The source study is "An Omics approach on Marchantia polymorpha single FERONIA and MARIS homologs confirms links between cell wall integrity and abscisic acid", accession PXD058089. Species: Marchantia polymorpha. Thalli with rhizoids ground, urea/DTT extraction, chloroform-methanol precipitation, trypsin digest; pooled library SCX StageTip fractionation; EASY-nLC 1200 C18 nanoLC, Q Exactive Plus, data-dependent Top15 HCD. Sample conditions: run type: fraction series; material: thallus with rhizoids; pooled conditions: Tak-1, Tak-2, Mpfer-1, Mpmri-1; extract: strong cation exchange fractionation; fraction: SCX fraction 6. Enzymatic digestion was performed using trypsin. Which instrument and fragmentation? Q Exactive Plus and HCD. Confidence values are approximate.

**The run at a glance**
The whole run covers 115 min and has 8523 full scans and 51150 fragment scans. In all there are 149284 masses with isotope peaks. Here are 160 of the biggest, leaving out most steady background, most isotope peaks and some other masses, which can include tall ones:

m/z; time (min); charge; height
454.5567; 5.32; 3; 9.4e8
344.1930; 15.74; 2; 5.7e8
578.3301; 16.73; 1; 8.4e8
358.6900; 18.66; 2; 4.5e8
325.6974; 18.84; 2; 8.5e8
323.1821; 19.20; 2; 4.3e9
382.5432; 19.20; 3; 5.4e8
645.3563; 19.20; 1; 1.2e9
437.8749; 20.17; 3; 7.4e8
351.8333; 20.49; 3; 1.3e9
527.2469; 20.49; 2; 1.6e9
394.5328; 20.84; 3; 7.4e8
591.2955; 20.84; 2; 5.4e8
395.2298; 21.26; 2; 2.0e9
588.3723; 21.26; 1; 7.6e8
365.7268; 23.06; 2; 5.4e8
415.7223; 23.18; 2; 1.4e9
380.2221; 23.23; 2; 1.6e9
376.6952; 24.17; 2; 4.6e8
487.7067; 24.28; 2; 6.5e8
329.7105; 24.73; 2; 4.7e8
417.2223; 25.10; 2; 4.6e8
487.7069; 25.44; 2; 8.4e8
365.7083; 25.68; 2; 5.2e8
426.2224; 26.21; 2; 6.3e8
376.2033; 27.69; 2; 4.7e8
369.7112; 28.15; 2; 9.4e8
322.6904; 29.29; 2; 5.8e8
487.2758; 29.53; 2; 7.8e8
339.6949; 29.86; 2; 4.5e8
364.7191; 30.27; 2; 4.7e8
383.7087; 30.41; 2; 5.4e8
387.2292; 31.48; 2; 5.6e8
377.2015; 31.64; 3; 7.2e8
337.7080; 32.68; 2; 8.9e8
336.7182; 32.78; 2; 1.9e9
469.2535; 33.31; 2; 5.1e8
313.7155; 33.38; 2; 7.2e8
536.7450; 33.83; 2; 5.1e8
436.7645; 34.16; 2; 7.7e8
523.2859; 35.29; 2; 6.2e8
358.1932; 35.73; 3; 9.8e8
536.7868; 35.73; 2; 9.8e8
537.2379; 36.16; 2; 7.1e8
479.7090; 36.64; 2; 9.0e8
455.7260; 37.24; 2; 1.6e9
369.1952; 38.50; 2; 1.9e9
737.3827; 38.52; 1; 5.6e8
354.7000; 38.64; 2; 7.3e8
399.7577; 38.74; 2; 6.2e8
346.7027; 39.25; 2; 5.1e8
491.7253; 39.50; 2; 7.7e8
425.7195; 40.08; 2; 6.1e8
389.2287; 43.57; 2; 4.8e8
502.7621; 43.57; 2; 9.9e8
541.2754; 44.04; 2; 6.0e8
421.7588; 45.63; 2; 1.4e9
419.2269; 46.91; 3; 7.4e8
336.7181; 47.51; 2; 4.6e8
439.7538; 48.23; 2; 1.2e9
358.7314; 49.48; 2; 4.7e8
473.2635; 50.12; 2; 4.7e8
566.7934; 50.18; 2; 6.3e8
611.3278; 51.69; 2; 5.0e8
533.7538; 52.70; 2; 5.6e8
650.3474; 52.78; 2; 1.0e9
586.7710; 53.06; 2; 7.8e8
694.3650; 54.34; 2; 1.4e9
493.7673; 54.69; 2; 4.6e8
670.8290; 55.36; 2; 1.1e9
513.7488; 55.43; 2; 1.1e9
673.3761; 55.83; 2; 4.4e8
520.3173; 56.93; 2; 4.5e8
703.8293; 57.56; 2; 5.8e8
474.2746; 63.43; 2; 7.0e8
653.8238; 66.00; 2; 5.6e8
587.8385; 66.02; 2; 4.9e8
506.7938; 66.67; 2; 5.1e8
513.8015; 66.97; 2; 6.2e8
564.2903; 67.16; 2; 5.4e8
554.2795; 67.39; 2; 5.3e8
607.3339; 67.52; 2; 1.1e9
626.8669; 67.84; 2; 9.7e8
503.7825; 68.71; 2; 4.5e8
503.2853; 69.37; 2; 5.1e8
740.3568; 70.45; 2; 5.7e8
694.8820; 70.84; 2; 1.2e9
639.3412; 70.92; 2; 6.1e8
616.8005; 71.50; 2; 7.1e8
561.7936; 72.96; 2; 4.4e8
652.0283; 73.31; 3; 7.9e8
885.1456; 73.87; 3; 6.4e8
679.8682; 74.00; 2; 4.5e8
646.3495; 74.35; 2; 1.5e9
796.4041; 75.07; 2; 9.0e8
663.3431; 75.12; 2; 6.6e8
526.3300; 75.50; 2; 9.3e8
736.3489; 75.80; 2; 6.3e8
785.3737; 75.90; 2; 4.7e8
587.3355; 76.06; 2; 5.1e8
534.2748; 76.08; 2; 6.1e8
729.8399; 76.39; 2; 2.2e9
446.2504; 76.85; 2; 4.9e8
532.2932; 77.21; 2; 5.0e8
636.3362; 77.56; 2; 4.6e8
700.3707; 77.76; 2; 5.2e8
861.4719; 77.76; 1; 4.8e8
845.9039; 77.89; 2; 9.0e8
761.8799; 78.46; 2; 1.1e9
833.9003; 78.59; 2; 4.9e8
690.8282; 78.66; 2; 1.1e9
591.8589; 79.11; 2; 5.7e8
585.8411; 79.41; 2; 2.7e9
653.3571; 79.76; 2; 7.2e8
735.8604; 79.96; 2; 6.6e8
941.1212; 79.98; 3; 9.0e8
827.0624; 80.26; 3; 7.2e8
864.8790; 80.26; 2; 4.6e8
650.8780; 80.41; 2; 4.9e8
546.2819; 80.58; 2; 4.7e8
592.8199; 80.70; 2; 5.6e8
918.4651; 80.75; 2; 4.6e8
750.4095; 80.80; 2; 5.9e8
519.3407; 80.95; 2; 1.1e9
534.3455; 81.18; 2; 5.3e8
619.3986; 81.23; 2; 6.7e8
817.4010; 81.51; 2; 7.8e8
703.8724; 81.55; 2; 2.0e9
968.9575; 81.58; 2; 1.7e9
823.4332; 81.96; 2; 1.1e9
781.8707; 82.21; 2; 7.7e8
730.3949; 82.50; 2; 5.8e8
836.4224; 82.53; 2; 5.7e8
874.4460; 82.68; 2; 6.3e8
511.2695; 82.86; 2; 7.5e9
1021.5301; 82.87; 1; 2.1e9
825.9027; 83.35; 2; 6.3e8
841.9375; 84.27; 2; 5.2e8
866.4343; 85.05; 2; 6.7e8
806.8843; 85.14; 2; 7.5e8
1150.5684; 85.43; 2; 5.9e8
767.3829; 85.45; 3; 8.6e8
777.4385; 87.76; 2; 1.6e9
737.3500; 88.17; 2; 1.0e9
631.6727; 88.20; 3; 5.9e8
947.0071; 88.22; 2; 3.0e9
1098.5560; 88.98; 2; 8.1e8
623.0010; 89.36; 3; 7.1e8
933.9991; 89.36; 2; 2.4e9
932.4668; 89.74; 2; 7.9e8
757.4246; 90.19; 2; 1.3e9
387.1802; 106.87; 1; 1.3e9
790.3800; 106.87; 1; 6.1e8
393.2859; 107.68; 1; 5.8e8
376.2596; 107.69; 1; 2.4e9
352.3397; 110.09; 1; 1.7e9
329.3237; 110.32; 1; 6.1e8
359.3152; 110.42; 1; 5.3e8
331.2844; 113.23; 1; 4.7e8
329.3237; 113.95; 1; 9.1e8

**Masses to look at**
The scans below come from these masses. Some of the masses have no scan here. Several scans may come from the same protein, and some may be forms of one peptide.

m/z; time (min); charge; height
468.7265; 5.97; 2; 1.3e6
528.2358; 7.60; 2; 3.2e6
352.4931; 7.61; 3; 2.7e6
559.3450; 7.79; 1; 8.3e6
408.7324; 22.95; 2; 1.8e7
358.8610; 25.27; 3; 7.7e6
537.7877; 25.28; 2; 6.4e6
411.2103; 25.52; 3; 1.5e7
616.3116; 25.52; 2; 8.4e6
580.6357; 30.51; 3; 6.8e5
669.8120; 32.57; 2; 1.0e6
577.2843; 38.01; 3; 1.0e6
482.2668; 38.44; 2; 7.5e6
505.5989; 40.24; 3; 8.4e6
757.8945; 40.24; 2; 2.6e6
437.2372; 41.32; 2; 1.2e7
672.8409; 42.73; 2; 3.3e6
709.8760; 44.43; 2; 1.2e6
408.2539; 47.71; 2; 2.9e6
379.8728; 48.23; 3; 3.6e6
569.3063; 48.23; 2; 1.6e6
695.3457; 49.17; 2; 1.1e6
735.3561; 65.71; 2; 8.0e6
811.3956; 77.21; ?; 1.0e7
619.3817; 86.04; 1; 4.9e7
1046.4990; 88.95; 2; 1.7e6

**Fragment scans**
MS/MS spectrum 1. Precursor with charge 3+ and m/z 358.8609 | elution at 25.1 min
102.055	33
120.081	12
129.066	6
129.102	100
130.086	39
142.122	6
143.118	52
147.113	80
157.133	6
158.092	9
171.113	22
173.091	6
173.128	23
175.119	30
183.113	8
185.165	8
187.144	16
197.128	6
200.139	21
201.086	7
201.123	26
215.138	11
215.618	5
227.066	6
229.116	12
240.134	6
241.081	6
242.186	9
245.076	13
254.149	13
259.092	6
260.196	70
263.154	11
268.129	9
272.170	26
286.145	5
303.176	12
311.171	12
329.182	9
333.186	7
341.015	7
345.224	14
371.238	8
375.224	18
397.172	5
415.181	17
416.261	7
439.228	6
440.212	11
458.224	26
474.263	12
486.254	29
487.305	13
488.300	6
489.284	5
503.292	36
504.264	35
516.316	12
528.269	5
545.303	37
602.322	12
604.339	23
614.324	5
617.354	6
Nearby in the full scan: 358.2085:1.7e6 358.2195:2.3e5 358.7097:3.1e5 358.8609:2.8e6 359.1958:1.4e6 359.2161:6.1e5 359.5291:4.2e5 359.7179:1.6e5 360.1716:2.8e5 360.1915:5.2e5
Fragment ions:
102.055,E immonium
129.102,y1-18
130.086,y1-17
147.113,y1
183.113,b2-17
200.139,b2
242.186,y2-18
260.196,y2
311.171,b3-18
329.182,b3
375.224,y3
440.212,b4-18
458.224,b4
486.254,y4-18
504.264,y4
617.354,y5
Suggested sequence: AKEEIEDIK (prob. 0.99)

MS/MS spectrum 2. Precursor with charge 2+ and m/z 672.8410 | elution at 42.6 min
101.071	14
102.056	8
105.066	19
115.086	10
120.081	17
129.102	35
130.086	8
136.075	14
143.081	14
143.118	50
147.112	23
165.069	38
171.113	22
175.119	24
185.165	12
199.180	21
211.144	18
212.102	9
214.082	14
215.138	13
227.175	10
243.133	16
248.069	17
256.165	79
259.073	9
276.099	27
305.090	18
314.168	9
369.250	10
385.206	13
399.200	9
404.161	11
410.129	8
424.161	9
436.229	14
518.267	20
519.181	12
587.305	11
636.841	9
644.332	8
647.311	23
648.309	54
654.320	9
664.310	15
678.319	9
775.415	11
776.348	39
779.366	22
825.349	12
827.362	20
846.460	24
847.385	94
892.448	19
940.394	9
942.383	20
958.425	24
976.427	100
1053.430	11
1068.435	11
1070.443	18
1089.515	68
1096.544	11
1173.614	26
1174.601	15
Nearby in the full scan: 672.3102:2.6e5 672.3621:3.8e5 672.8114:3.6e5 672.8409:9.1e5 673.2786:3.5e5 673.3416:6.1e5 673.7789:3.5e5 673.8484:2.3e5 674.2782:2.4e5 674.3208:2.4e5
Fragment ions:
101.071,Q immonium
102.056,E immonium
115.086,a2
143.081,b2
175.119,y1
256.165,b3
314.168,int. LEA
369.250,b4
518.267,y4
647.311,y5
776.348,y6
847.385,y7
958.425,y8-18
976.427,y8
1089.515,y9
Suggested sequence: AAILEAEENTQR (prob. 0.99)

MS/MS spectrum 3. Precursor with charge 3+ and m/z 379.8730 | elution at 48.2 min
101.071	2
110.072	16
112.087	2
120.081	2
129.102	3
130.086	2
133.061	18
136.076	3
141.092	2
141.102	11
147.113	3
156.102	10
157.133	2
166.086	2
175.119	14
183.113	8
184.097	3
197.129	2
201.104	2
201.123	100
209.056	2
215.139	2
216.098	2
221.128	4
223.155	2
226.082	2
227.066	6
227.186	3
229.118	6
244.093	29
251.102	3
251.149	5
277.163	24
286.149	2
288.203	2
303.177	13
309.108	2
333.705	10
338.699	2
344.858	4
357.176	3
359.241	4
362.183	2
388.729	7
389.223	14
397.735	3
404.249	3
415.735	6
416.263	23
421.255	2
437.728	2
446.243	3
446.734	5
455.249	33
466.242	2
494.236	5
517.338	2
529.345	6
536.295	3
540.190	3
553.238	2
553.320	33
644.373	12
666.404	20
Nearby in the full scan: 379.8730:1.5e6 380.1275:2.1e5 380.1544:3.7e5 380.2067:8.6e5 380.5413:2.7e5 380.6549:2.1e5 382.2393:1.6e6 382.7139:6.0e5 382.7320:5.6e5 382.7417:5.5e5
Fragment ions:
101.071,Q immonium
110.072,H immonium
112.087,R-17 immonium
175.119,y1
201.123,a2
216.098,int. DQ-28
223.155,int. LH-28
229.118,b2
244.093,int. DQ
251.149,int. LH
277.163,y4^2
286.149,y2-17
303.177,y2
333.705,y5^2
357.176,int. IDQ
389.223,y6-17^2
397.735,y6^2
416.263,y3
446.243,y7-18^2
446.734,y7-17^2
455.249,y7^2
494.236,int. DQLH
536.295,y4-17
553.320,y4
666.404,y5
Suggested sequence: DIDQLHIQR (prob. 0.99)

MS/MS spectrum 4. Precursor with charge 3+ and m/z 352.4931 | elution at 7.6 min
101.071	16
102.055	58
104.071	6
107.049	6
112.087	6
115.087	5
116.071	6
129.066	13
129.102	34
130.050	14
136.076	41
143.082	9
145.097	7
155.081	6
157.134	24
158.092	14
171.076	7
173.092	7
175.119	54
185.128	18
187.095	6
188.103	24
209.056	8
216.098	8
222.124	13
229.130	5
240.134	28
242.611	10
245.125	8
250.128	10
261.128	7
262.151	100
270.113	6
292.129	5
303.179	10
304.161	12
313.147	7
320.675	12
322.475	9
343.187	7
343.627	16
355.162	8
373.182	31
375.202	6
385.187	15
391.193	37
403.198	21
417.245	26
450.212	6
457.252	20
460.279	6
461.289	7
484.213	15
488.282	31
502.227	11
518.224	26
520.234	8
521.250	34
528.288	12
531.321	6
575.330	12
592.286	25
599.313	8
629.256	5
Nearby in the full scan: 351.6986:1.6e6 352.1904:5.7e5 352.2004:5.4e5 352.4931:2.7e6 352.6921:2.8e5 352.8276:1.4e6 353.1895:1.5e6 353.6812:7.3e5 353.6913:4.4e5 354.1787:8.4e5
Fragment ions:
102.055,a1
112.087,R-17 immonium
136.076,Y immonium
158.092,y1-17
175.119,y1
187.095,y3-18^2
240.134,b2-18
245.125,y2-17
262.151,y2
373.182,y3-18
391.193,y3
403.198,b3-18
502.227,y4-18
518.224,b4-18
520.234,y4
Suggested sequence: EKYDEESR (prob. 0.98)

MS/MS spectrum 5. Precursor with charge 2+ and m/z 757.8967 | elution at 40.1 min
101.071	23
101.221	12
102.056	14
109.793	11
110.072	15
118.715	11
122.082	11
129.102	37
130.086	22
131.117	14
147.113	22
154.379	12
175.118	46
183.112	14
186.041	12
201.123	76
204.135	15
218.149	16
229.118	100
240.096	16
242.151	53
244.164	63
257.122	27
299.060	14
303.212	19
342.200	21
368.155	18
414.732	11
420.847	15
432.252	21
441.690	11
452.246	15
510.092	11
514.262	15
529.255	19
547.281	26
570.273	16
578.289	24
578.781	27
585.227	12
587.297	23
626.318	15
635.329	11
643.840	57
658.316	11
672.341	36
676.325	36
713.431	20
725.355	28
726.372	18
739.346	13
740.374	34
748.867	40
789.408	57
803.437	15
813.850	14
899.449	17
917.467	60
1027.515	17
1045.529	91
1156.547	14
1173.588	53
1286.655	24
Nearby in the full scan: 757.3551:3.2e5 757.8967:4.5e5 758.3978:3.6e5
Fragment ions:
101.071,Q immonium
102.056,a1
175.118,y1
201.123,a2
229.118,b2
242.151,int. LQ
257.122,int. QQ
303.212,y2
342.200,b3
432.252,y3
452.246,b4-18
514.262,y8-18^2
547.281,y4
578.289,y9-18^2
578.781,y9-17^2
587.297,y9^2
635.329,y10-17^2
643.840,y10^2
658.316,y5-18
676.325,y5
726.372,b6
789.408,y6
899.449,y7-18
917.467,y7
1027.515,y8-18
1045.529,y8
1156.547,y9-17
1173.588,y9
1286.655,y10
Suggested sequence: EVLQQQIEDEKR (prob. 0.99)

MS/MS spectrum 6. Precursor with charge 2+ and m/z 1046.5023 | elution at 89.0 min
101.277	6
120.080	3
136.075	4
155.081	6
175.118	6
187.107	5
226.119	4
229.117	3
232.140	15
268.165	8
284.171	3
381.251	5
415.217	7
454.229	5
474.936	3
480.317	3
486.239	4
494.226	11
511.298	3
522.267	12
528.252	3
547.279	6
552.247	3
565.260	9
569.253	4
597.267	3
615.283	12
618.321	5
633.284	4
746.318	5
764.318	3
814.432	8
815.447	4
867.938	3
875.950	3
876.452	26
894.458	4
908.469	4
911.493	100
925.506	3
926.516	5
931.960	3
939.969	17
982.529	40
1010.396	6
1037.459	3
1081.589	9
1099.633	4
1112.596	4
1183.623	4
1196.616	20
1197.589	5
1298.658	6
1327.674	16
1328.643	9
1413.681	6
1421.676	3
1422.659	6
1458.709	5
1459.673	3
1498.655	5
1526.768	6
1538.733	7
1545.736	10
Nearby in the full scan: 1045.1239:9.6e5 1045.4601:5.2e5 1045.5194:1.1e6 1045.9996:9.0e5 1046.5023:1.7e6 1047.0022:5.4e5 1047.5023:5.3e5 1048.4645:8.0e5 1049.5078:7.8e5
Fragment ions:
175.118,y1
187.107,b2
229.117,int. VE
232.140,y2
268.165,b3-18
415.217,b4
528.252,b5-18
547.279,y5
615.283,b6-18
618.321,y6
633.284,b6
746.318,b7-18
764.318,b7
814.432,y8
894.458,y9-17
911.493,y9
982.529,y10
1010.396,b9
1081.589,y11
1196.616,y12
1327.674,y13
1458.709,y14
1545.736,y15
Suggested sequence: SVVEMSMMDVAPPVASLDGR with an M+1 precursor (prob. 0.99)

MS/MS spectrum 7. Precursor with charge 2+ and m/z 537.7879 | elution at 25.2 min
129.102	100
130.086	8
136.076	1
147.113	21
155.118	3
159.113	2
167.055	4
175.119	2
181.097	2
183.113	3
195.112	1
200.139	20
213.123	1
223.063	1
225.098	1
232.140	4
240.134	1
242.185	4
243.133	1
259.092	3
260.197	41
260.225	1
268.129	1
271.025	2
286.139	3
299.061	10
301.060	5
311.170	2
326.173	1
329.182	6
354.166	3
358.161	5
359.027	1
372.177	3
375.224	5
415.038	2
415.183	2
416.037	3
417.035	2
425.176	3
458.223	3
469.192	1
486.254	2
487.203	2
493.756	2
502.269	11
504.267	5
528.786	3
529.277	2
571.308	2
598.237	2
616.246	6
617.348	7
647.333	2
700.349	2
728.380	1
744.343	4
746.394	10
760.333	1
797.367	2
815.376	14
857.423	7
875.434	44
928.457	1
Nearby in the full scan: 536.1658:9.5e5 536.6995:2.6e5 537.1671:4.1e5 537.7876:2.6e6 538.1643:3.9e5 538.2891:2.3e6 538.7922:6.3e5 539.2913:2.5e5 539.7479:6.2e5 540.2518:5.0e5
Same neutral mass as scan 1, at another charge and at about the same time. Recurring here: that scan's b2, b3, b4, y1, y2, y3, y4 and y5.
Fragment ions:
129.102,y1-18
130.086,y1-17
147.113,y1
183.113,b2-17
200.139,b2
242.185,y2-18
243.133,int. EI
259.092,int. EE
260.197,y2
311.170,b3-18
329.182,b3
354.166,int. EEI-18
358.161,int. IED
372.177,int. EEI
375.224,y3
458.223,b4
486.254,y4-18
487.203,int. EIED
493.756,y8-17^2
502.269,y8^2
504.267,y4
528.786,precursor-18^2
529.277,precursor-17^2
571.308,b5
617.348,y5
700.349,b6
728.380,y6-18
746.394,y6
797.367,b7-18
815.376,b7
857.423,y7-18
875.434,y7
928.457,b8
Suggested sequence: AKEEIEDIK (prob. 0.99)

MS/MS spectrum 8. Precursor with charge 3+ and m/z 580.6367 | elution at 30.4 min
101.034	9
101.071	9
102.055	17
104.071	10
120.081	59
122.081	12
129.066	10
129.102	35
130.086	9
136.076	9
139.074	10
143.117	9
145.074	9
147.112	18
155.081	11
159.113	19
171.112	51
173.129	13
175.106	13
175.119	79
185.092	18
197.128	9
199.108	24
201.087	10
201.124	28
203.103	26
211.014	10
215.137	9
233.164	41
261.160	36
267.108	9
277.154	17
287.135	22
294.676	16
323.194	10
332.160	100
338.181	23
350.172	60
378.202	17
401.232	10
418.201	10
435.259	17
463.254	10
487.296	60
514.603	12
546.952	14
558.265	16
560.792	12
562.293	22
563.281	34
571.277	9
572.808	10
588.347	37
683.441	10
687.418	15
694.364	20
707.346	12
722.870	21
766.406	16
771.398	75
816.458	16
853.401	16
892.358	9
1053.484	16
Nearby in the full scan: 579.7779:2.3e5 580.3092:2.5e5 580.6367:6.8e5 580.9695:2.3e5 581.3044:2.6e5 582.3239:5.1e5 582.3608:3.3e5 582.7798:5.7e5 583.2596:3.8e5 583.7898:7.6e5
Fragment ions:
102.055,E immonium
129.102,y1-18
130.086,y1-17
147.112,y1
171.112,a2
199.108,b2
294.676,y5^2
487.296,y4
514.603,y16^3
546.952,y17^3
588.347,y5
687.418,y6
694.364,y14^2
722.870,y15^2
771.398,y16^2
816.458,y7
853.401,b10
1053.484,b12
Suggested sequence: TPPGPGTSTGAEVTPSRK (prob. 0.99)

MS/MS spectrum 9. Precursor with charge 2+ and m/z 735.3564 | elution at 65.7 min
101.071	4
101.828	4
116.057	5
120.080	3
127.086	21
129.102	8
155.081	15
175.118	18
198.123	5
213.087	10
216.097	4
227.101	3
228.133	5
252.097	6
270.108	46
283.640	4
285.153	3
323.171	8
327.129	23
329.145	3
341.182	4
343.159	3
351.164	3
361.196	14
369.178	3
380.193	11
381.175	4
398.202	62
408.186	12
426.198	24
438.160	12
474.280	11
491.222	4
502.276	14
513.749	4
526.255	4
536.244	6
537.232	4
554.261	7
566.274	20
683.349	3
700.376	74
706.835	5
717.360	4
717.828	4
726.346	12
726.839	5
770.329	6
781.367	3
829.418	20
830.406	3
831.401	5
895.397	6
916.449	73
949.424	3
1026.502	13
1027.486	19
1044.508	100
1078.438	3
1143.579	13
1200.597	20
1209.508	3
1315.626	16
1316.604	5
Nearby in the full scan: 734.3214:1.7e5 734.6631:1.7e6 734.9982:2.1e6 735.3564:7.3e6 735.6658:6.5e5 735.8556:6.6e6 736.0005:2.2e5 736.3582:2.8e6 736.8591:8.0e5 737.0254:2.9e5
Fragment ions:
101.071,Q immonium
127.086,a2
155.081,b2
175.118,y1
213.087,int. PD
216.097,int. QS
227.101,int. EP
228.133,int. VQ
252.097,b3-18
270.108,b3
285.153,int. GVQ
327.129,b4
361.196,y2
369.178,int. PDGV
398.202,a5
408.186,b5-18
426.198,b5
474.280,y3
513.749,y8-18^2
536.244,b6-18
537.232,b6-17
554.261,b6
683.349,y5-17
700.376,y5
706.835,y12^2
726.346,precursor-18^2
726.839,precursor-17^2
770.329,b8
829.418,y6
916.449,y7
1026.502,y8-18
1027.486,y8-17
1044.508,y8
1143.579,y9
1200.597,y10
1315.626,y11
Suggested sequence: GPDGVQSEPEIWR (prob. 0.99)

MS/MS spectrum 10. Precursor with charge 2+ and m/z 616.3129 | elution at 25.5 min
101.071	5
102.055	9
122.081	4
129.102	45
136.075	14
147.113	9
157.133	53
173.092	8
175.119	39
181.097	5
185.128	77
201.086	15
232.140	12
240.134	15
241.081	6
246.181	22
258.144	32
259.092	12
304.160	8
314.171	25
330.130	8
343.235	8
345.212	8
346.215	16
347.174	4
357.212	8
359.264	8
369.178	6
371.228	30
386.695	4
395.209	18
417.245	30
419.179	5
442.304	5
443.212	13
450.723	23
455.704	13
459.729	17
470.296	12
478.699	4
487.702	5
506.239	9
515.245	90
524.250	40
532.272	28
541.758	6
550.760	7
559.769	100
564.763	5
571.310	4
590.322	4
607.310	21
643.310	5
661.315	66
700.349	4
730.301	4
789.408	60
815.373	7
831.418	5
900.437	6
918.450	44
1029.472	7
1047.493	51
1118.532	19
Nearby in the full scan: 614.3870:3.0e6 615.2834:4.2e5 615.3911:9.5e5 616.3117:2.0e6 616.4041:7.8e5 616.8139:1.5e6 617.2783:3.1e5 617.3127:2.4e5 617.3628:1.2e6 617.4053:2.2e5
Fragment ions:
102.055,E immonium
157.133,a2
173.092,int. AE-28
175.119,y1
185.128,b2
201.086,int. AE
240.134,int. EK-18
241.081,int. EE-18
258.144,int. EK
259.092,int. EE
304.160,y2
314.171,b3
330.130,int. AEE
386.695,y6-17^2
395.209,y6^2
417.245,y3
443.212,b4
450.723,y7-18^2
459.729,y7^2
515.245,y4-17
524.250,y8^2
532.272,y4
550.760,y9-18^2
559.769,y9^2
571.310,b5
607.310,precursor-18^2
661.315,y5
700.349,b6
789.408,y6
815.373,b7
900.437,y7-18
918.450,y7
1047.493,y8
1118.532,y9
Suggested sequence: LAEEKEDLER (prob. 0.99)

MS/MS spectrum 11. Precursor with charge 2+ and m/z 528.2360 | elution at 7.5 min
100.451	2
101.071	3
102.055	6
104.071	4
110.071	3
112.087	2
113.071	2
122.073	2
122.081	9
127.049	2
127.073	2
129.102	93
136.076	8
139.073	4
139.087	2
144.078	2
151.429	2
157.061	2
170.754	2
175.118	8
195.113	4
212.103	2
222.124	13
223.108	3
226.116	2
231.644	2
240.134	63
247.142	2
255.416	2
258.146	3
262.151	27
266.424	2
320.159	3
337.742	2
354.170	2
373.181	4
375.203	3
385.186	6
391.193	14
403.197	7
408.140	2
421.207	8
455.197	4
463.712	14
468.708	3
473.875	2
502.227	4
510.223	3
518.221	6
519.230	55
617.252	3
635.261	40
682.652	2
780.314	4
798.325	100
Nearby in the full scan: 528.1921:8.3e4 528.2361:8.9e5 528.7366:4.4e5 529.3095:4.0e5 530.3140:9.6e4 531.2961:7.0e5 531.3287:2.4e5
The same neutral mass as scan 4, in a different charge state and at about the same time. Shared peaks include scan 4's y1, y2 and y3.
Fragment ions:
102.055,a1
112.087,R-17 immonium
136.076,Y immonium
175.118,y1
240.134,b2-18
258.146,b2
262.151,y2
373.181,y3-18
391.193,y3
403.197,b3-18
408.140,int. YDE
421.207,b3
455.197,y7-17^2
463.712,y7^2
502.227,y4-18
518.221,b4-18
519.230,precursor-18^2
617.252,y5-18
635.261,y5
780.314,y6-18
798.325,y6
Suggested sequence: EKYDEESR (prob. 0.99)

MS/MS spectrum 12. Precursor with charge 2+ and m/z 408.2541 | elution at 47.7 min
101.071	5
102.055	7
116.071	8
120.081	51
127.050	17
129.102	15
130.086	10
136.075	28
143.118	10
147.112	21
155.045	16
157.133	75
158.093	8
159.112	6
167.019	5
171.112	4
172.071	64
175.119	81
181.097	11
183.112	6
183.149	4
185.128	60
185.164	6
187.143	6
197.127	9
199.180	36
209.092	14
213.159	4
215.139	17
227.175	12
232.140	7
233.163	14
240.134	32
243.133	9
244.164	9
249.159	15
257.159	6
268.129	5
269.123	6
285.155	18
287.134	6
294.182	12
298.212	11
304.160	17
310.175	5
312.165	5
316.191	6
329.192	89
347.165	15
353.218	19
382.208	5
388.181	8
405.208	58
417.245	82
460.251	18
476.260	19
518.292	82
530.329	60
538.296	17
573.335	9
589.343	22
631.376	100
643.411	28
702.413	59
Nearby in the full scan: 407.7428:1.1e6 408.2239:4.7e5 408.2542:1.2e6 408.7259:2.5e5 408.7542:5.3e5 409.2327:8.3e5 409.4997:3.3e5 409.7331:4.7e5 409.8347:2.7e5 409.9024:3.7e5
Fragment ions:
102.055,E immonium
157.133,a2
158.093,y1-17
175.119,y1
185.128,b2
287.134,y2-17
298.212,b3
304.160,y2
316.191,y5^2
388.181,y3-17
405.208,y3
518.292,y4
631.376,y5
702.413,y6
Suggested sequence: LAIITER (prob. 0.99)

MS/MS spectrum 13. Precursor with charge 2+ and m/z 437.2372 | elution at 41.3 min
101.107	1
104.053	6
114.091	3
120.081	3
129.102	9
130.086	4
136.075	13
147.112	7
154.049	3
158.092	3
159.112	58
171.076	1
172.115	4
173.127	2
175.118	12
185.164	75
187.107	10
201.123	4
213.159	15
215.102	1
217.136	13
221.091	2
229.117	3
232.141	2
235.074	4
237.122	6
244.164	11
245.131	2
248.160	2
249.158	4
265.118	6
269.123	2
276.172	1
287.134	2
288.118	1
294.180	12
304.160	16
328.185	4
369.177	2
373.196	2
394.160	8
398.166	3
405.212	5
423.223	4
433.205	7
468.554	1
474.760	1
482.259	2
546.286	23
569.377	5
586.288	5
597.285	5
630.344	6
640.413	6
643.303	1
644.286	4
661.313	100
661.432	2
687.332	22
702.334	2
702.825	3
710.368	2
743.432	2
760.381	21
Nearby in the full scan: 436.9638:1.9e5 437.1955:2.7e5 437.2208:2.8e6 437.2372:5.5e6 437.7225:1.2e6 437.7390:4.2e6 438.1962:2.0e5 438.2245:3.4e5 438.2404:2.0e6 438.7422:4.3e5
Fragment ions:
158.092,y1-17
175.118,y1
185.164,a2
187.107,int. VD-28
201.123,int. DL-28
213.159,b2
215.102,int. VD
229.117,int. DL
287.134,y2-17
304.160,y2
328.185,b3
433.205,y3
546.286,y4
643.303,y5-18
644.286,y5-17
661.313,y5
760.381,y6
Suggested sequence: LVDLEER (prob. 0.99)

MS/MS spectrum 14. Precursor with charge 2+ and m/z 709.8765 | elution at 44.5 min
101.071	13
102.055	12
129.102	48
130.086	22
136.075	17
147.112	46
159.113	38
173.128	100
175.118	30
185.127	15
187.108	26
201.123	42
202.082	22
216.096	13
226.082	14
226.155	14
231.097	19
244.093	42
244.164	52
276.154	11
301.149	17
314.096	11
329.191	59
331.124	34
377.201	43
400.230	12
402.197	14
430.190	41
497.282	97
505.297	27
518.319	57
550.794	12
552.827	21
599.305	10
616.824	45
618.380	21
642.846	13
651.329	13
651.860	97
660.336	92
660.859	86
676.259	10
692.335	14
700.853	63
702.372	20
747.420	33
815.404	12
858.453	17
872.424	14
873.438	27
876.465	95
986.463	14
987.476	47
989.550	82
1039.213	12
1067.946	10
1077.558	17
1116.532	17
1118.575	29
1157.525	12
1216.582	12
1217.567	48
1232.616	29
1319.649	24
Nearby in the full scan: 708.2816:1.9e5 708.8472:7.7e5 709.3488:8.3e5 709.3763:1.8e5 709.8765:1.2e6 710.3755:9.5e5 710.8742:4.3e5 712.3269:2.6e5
Fragment ions:
102.055,E immonium
129.102,y1-18
130.086,y1-17
147.112,y1
159.113,a2
187.108,b2
276.154,y2
301.149,b3
331.124,int. SNE
377.201,y3
402.197,a4
430.190,b4
505.297,y4
550.794,y9-18^2
616.824,y10^2
618.380,y5
651.329,y11-18^2
660.336,y11^2
700.853,precursor-18^2
747.420,y6
858.453,y7-18
876.465,y7
989.550,y8
1118.575,y9
1232.616,y10
1319.649,y11
Suggested sequence: VSNELEELKTEK (prob. 0.90)

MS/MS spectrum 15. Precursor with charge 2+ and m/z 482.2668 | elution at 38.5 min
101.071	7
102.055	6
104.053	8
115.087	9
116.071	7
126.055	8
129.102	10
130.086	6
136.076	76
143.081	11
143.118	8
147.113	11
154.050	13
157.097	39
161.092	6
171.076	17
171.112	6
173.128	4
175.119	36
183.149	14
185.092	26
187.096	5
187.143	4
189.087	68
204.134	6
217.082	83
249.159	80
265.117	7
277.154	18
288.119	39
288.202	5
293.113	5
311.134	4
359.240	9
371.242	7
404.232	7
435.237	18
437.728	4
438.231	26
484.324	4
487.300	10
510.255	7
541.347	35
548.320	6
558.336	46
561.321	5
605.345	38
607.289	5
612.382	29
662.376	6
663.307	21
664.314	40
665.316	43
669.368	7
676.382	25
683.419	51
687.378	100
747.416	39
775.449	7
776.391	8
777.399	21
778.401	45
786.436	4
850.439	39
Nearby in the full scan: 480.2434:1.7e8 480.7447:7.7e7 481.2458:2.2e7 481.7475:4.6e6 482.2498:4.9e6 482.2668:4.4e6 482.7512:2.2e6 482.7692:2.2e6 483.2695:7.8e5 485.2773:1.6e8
Fragment ions:
101.071,Q immonium
102.055,E immonium
136.076,Y immonium
175.119,y1
249.159,a2
277.154,b2
288.202,y2
359.240,y3
487.300,y4
558.336,y5
669.368,y6-18
687.378,y6
850.439,y7
Suggested sequence: LYEAQAIR (prob. 0.99)

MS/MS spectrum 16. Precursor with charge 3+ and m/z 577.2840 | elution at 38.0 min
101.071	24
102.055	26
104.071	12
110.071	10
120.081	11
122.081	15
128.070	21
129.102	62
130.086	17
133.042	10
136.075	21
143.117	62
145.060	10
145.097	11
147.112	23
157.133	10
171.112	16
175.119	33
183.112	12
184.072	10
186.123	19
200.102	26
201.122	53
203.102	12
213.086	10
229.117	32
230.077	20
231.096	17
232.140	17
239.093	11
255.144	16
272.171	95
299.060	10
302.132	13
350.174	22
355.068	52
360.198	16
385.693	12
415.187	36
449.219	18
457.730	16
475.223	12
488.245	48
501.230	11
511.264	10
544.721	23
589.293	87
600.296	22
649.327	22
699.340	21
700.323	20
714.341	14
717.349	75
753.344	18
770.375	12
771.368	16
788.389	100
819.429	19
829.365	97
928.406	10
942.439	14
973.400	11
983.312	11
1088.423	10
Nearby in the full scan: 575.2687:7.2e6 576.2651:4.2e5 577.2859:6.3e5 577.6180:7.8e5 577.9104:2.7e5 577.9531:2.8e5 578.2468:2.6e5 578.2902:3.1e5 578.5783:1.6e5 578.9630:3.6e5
Fragment ions:
101.071,Q immonium
102.055,E immonium
175.119,y1
186.123,b2
200.102,int. AQ
201.122,int. EV-28
229.117,int. EV
230.077,int. ND
255.144,y2-17
272.171,y2
350.174,y6-18^2
385.693,y7-18^2
415.187,b8^2
488.245,y4
501.230,b5
589.293,y5
600.296,b6
699.340,y6-18
700.323,y6-17
714.341,b7
717.349,y6
770.375,y7-18
771.368,y7-17
788.389,y7
829.365,b8
Suggested sequence: GKDAEVNDIAQTSEPR (prob. 0.99)

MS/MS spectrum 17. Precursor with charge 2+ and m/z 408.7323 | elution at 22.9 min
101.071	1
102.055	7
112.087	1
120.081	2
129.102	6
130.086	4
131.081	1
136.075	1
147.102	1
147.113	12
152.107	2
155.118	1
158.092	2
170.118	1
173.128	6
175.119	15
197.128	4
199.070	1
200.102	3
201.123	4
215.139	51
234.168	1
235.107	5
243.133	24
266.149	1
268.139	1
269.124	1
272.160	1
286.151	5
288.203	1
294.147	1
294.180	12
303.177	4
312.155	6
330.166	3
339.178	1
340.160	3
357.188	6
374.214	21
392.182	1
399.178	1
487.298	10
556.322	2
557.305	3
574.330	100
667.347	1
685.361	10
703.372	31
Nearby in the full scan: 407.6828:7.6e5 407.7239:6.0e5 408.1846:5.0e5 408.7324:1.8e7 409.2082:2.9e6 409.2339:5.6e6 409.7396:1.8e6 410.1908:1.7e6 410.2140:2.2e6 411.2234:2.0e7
Fragment ions:
101.071,Q immonium
102.055,E immonium
112.087,R-17 immonium
158.092,y1-17
173.128,int. SI-28
175.119,y1
200.102,int. AQ
201.123,int. SI
215.139,a2
243.133,b2
272.160,int. SIA
286.151,y2-17
303.177,y2
312.155,b3-18
330.166,b3
357.188,y3-17
374.214,y3
487.298,y4
556.322,y5-18
557.305,y5-17
574.330,y5
685.361,y6-18
703.372,y6
Suggested sequence: LESIAQR (prob. 0.65); else LESLAQR (prob. 0.35)
These differ only by I and L, which have the same mass.

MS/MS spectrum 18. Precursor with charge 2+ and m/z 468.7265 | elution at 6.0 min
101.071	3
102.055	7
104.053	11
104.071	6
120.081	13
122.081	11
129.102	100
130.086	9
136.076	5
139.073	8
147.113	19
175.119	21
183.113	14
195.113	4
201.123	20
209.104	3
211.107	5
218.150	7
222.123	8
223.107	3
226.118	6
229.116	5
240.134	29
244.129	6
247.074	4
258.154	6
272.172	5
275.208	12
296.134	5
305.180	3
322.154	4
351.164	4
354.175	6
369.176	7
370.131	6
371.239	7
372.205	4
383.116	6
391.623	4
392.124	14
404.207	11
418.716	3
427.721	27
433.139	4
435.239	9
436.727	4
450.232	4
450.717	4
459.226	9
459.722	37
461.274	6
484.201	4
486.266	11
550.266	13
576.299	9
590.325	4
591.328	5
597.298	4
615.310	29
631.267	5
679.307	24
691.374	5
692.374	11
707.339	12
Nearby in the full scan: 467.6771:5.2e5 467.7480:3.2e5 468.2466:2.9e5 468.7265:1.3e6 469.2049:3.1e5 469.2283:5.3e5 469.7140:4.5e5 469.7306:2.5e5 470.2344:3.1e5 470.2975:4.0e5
Fragment ions:
102.055,a1
104.053,M immonium
175.119,y1
240.134,b2-18
258.154,y2-64
322.154,y2
369.176,b3-18
371.239,y3-64
372.205,y6-64^2
404.207,y6^2
435.239,y3
436.727,precursor-64^2
459.722,precursor-18^2
484.201,b4-18
486.266,y4-64
550.266,y4
615.310,y5-64
679.307,y5
Suggested sequence: EKEDIM(+15.99)R (prob. 0.98)

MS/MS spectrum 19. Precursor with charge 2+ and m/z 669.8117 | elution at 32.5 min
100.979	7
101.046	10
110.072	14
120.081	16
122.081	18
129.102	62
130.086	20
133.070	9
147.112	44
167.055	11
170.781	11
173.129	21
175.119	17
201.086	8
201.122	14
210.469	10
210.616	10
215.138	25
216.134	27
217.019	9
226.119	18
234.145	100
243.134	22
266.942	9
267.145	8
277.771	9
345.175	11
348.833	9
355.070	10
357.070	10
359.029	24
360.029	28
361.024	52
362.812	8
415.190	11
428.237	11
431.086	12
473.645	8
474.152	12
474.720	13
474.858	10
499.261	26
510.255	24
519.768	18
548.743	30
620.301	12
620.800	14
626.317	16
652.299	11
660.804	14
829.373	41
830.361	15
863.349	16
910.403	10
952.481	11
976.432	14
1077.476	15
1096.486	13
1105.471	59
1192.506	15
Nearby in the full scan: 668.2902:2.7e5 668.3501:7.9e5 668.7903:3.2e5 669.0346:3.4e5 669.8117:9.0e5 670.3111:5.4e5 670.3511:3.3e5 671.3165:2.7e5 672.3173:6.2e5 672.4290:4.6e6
Fragment ions:
120.081,F immonium
129.102,y1-18
130.086,y1-17
147.112,y1
201.086,int. EA
215.138,a2
216.134,y2-18
234.145,y2
243.134,b2
345.175,y3-18
415.190,b7^2
510.255,y4
548.743,y9^2
660.804,precursor-18^2
829.373,b7
976.432,b8
1077.476,a9
1096.486,y9
1105.471,b9
1192.506,b10
Suggested sequence: LEADREDFESK (prob. 0.99)

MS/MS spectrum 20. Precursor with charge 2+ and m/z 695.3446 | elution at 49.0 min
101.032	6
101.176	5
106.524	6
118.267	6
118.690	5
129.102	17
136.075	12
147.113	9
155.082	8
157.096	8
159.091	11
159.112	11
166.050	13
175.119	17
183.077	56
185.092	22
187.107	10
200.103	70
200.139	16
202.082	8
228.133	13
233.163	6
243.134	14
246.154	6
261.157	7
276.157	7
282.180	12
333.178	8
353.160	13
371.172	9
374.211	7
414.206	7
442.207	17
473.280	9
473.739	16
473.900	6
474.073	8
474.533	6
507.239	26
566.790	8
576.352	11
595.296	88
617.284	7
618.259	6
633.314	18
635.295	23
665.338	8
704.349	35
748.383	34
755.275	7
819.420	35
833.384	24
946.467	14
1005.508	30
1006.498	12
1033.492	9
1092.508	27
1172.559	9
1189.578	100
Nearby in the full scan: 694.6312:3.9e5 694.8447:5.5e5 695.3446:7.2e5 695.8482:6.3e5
Fragment ions:
129.102,y1-18
147.113,y1
157.096,int. PS-28
159.091,W immonium
183.077,b2-17
185.092,int. PS
200.103,b2
276.157,y2
333.178,y3
353.160,int. PSW-18
371.172,int. PSW
442.207,int. PSWA
507.239,y5
595.296,y11^2
617.284,y6-18
635.295,y6
748.383,y7
819.420,y8
1005.508,y9
1172.559,y11-17
1189.578,y11
Suggested sequence: AQPSWALQSSGEK with an M+1 precursor (prob. 0.99)

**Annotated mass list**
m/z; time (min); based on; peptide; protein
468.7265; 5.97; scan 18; EKEDIM(+15.99)R; Uncharacterized protein (A0A176VHF4)
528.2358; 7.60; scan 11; EKYDEESR; Uncharacterized protein (A0A176VHF4)
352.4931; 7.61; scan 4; EKYDEESR; Uncharacterized protein (A0A176VHF4)
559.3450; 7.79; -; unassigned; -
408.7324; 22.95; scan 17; LESIAQR (I or L uncertain); Uncharacterized protein (A0A176VHF4)
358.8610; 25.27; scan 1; AKEEIEDIK; Uncharacterized protein (A0A176VHF4)
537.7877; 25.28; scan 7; AKEEIEDIK; Uncharacterized protein (A0A176VHF4)
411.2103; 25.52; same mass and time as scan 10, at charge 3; LAEEKEDLER; Uncharacterized protein (A0A176VHF4)
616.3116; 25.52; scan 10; LAEEKEDLER; Uncharacterized protein (A0A176VHF4)
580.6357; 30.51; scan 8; TPPGPGTSTGAEVTPSRK; Uncharacterized protein (A0A176VHF4)
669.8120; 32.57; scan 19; LEADREDFESK; Uncharacterized protein (A0A176VHF4)
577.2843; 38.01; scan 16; GKDAEVNDIAQTSEPR; Uncharacterized protein (A0A176VHF4)
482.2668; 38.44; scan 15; LYEAQAIR; Uncharacterized protein (A0A176VHF4)
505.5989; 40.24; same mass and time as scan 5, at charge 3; EVLQQQIEDEKR; Uncharacterized protein (A0A176VHF4)
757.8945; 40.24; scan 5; EVLQQQIEDEKR; Uncharacterized protein (A0A176VHF4)
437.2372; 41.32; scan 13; LVDLEER; Uncharacterized protein (A0A176VHF4)
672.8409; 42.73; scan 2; AAILEAEENTQR; Uncharacterized protein (A0A176VHF4)
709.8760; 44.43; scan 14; VSNELEELKTEK; Uncharacterized protein (A0A176VHF4)
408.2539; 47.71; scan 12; LAIITER; Uncharacterized protein (A0A176VHF4)
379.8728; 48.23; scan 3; DIDQLHIQR; Uncharacterized protein (A0A176VHF4)
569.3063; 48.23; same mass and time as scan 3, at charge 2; DIDQLHIQR; Uncharacterized protein (A0A176VHF4)
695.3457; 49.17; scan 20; AQPSWALQSSGEK with an M+1 precursor; Uncharacterized protein (A0A176VHF4)
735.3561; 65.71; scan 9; GPDGVQSEPEIWR; Uncharacterized protein (A0A176VHF4)
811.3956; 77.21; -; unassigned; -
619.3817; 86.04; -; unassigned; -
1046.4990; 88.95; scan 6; SVVEMSMMDVAPPVASLDGR with an M+1 precursor; Uncharacterized protein (A0A176VHF4)

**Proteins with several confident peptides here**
- Scans 1, 2, 3, 4, 5, 6, 7, 8, 9, 10, 11, 12, 13, 14, 15, 16, 17, 18, 19 and 20: 18 peptides of Uncharacterized protein (AXG93_4751s1330, A0A176VHF4). These scans cover residues 8-20, 56-88, 146-157, 233-240, 356-362, 391-397, 471-481, 496-502, 548-566, 617-628, 668-679, 701-708, 764-770, 857-865, 952-969 and 1104-1119 of its 1469 residues.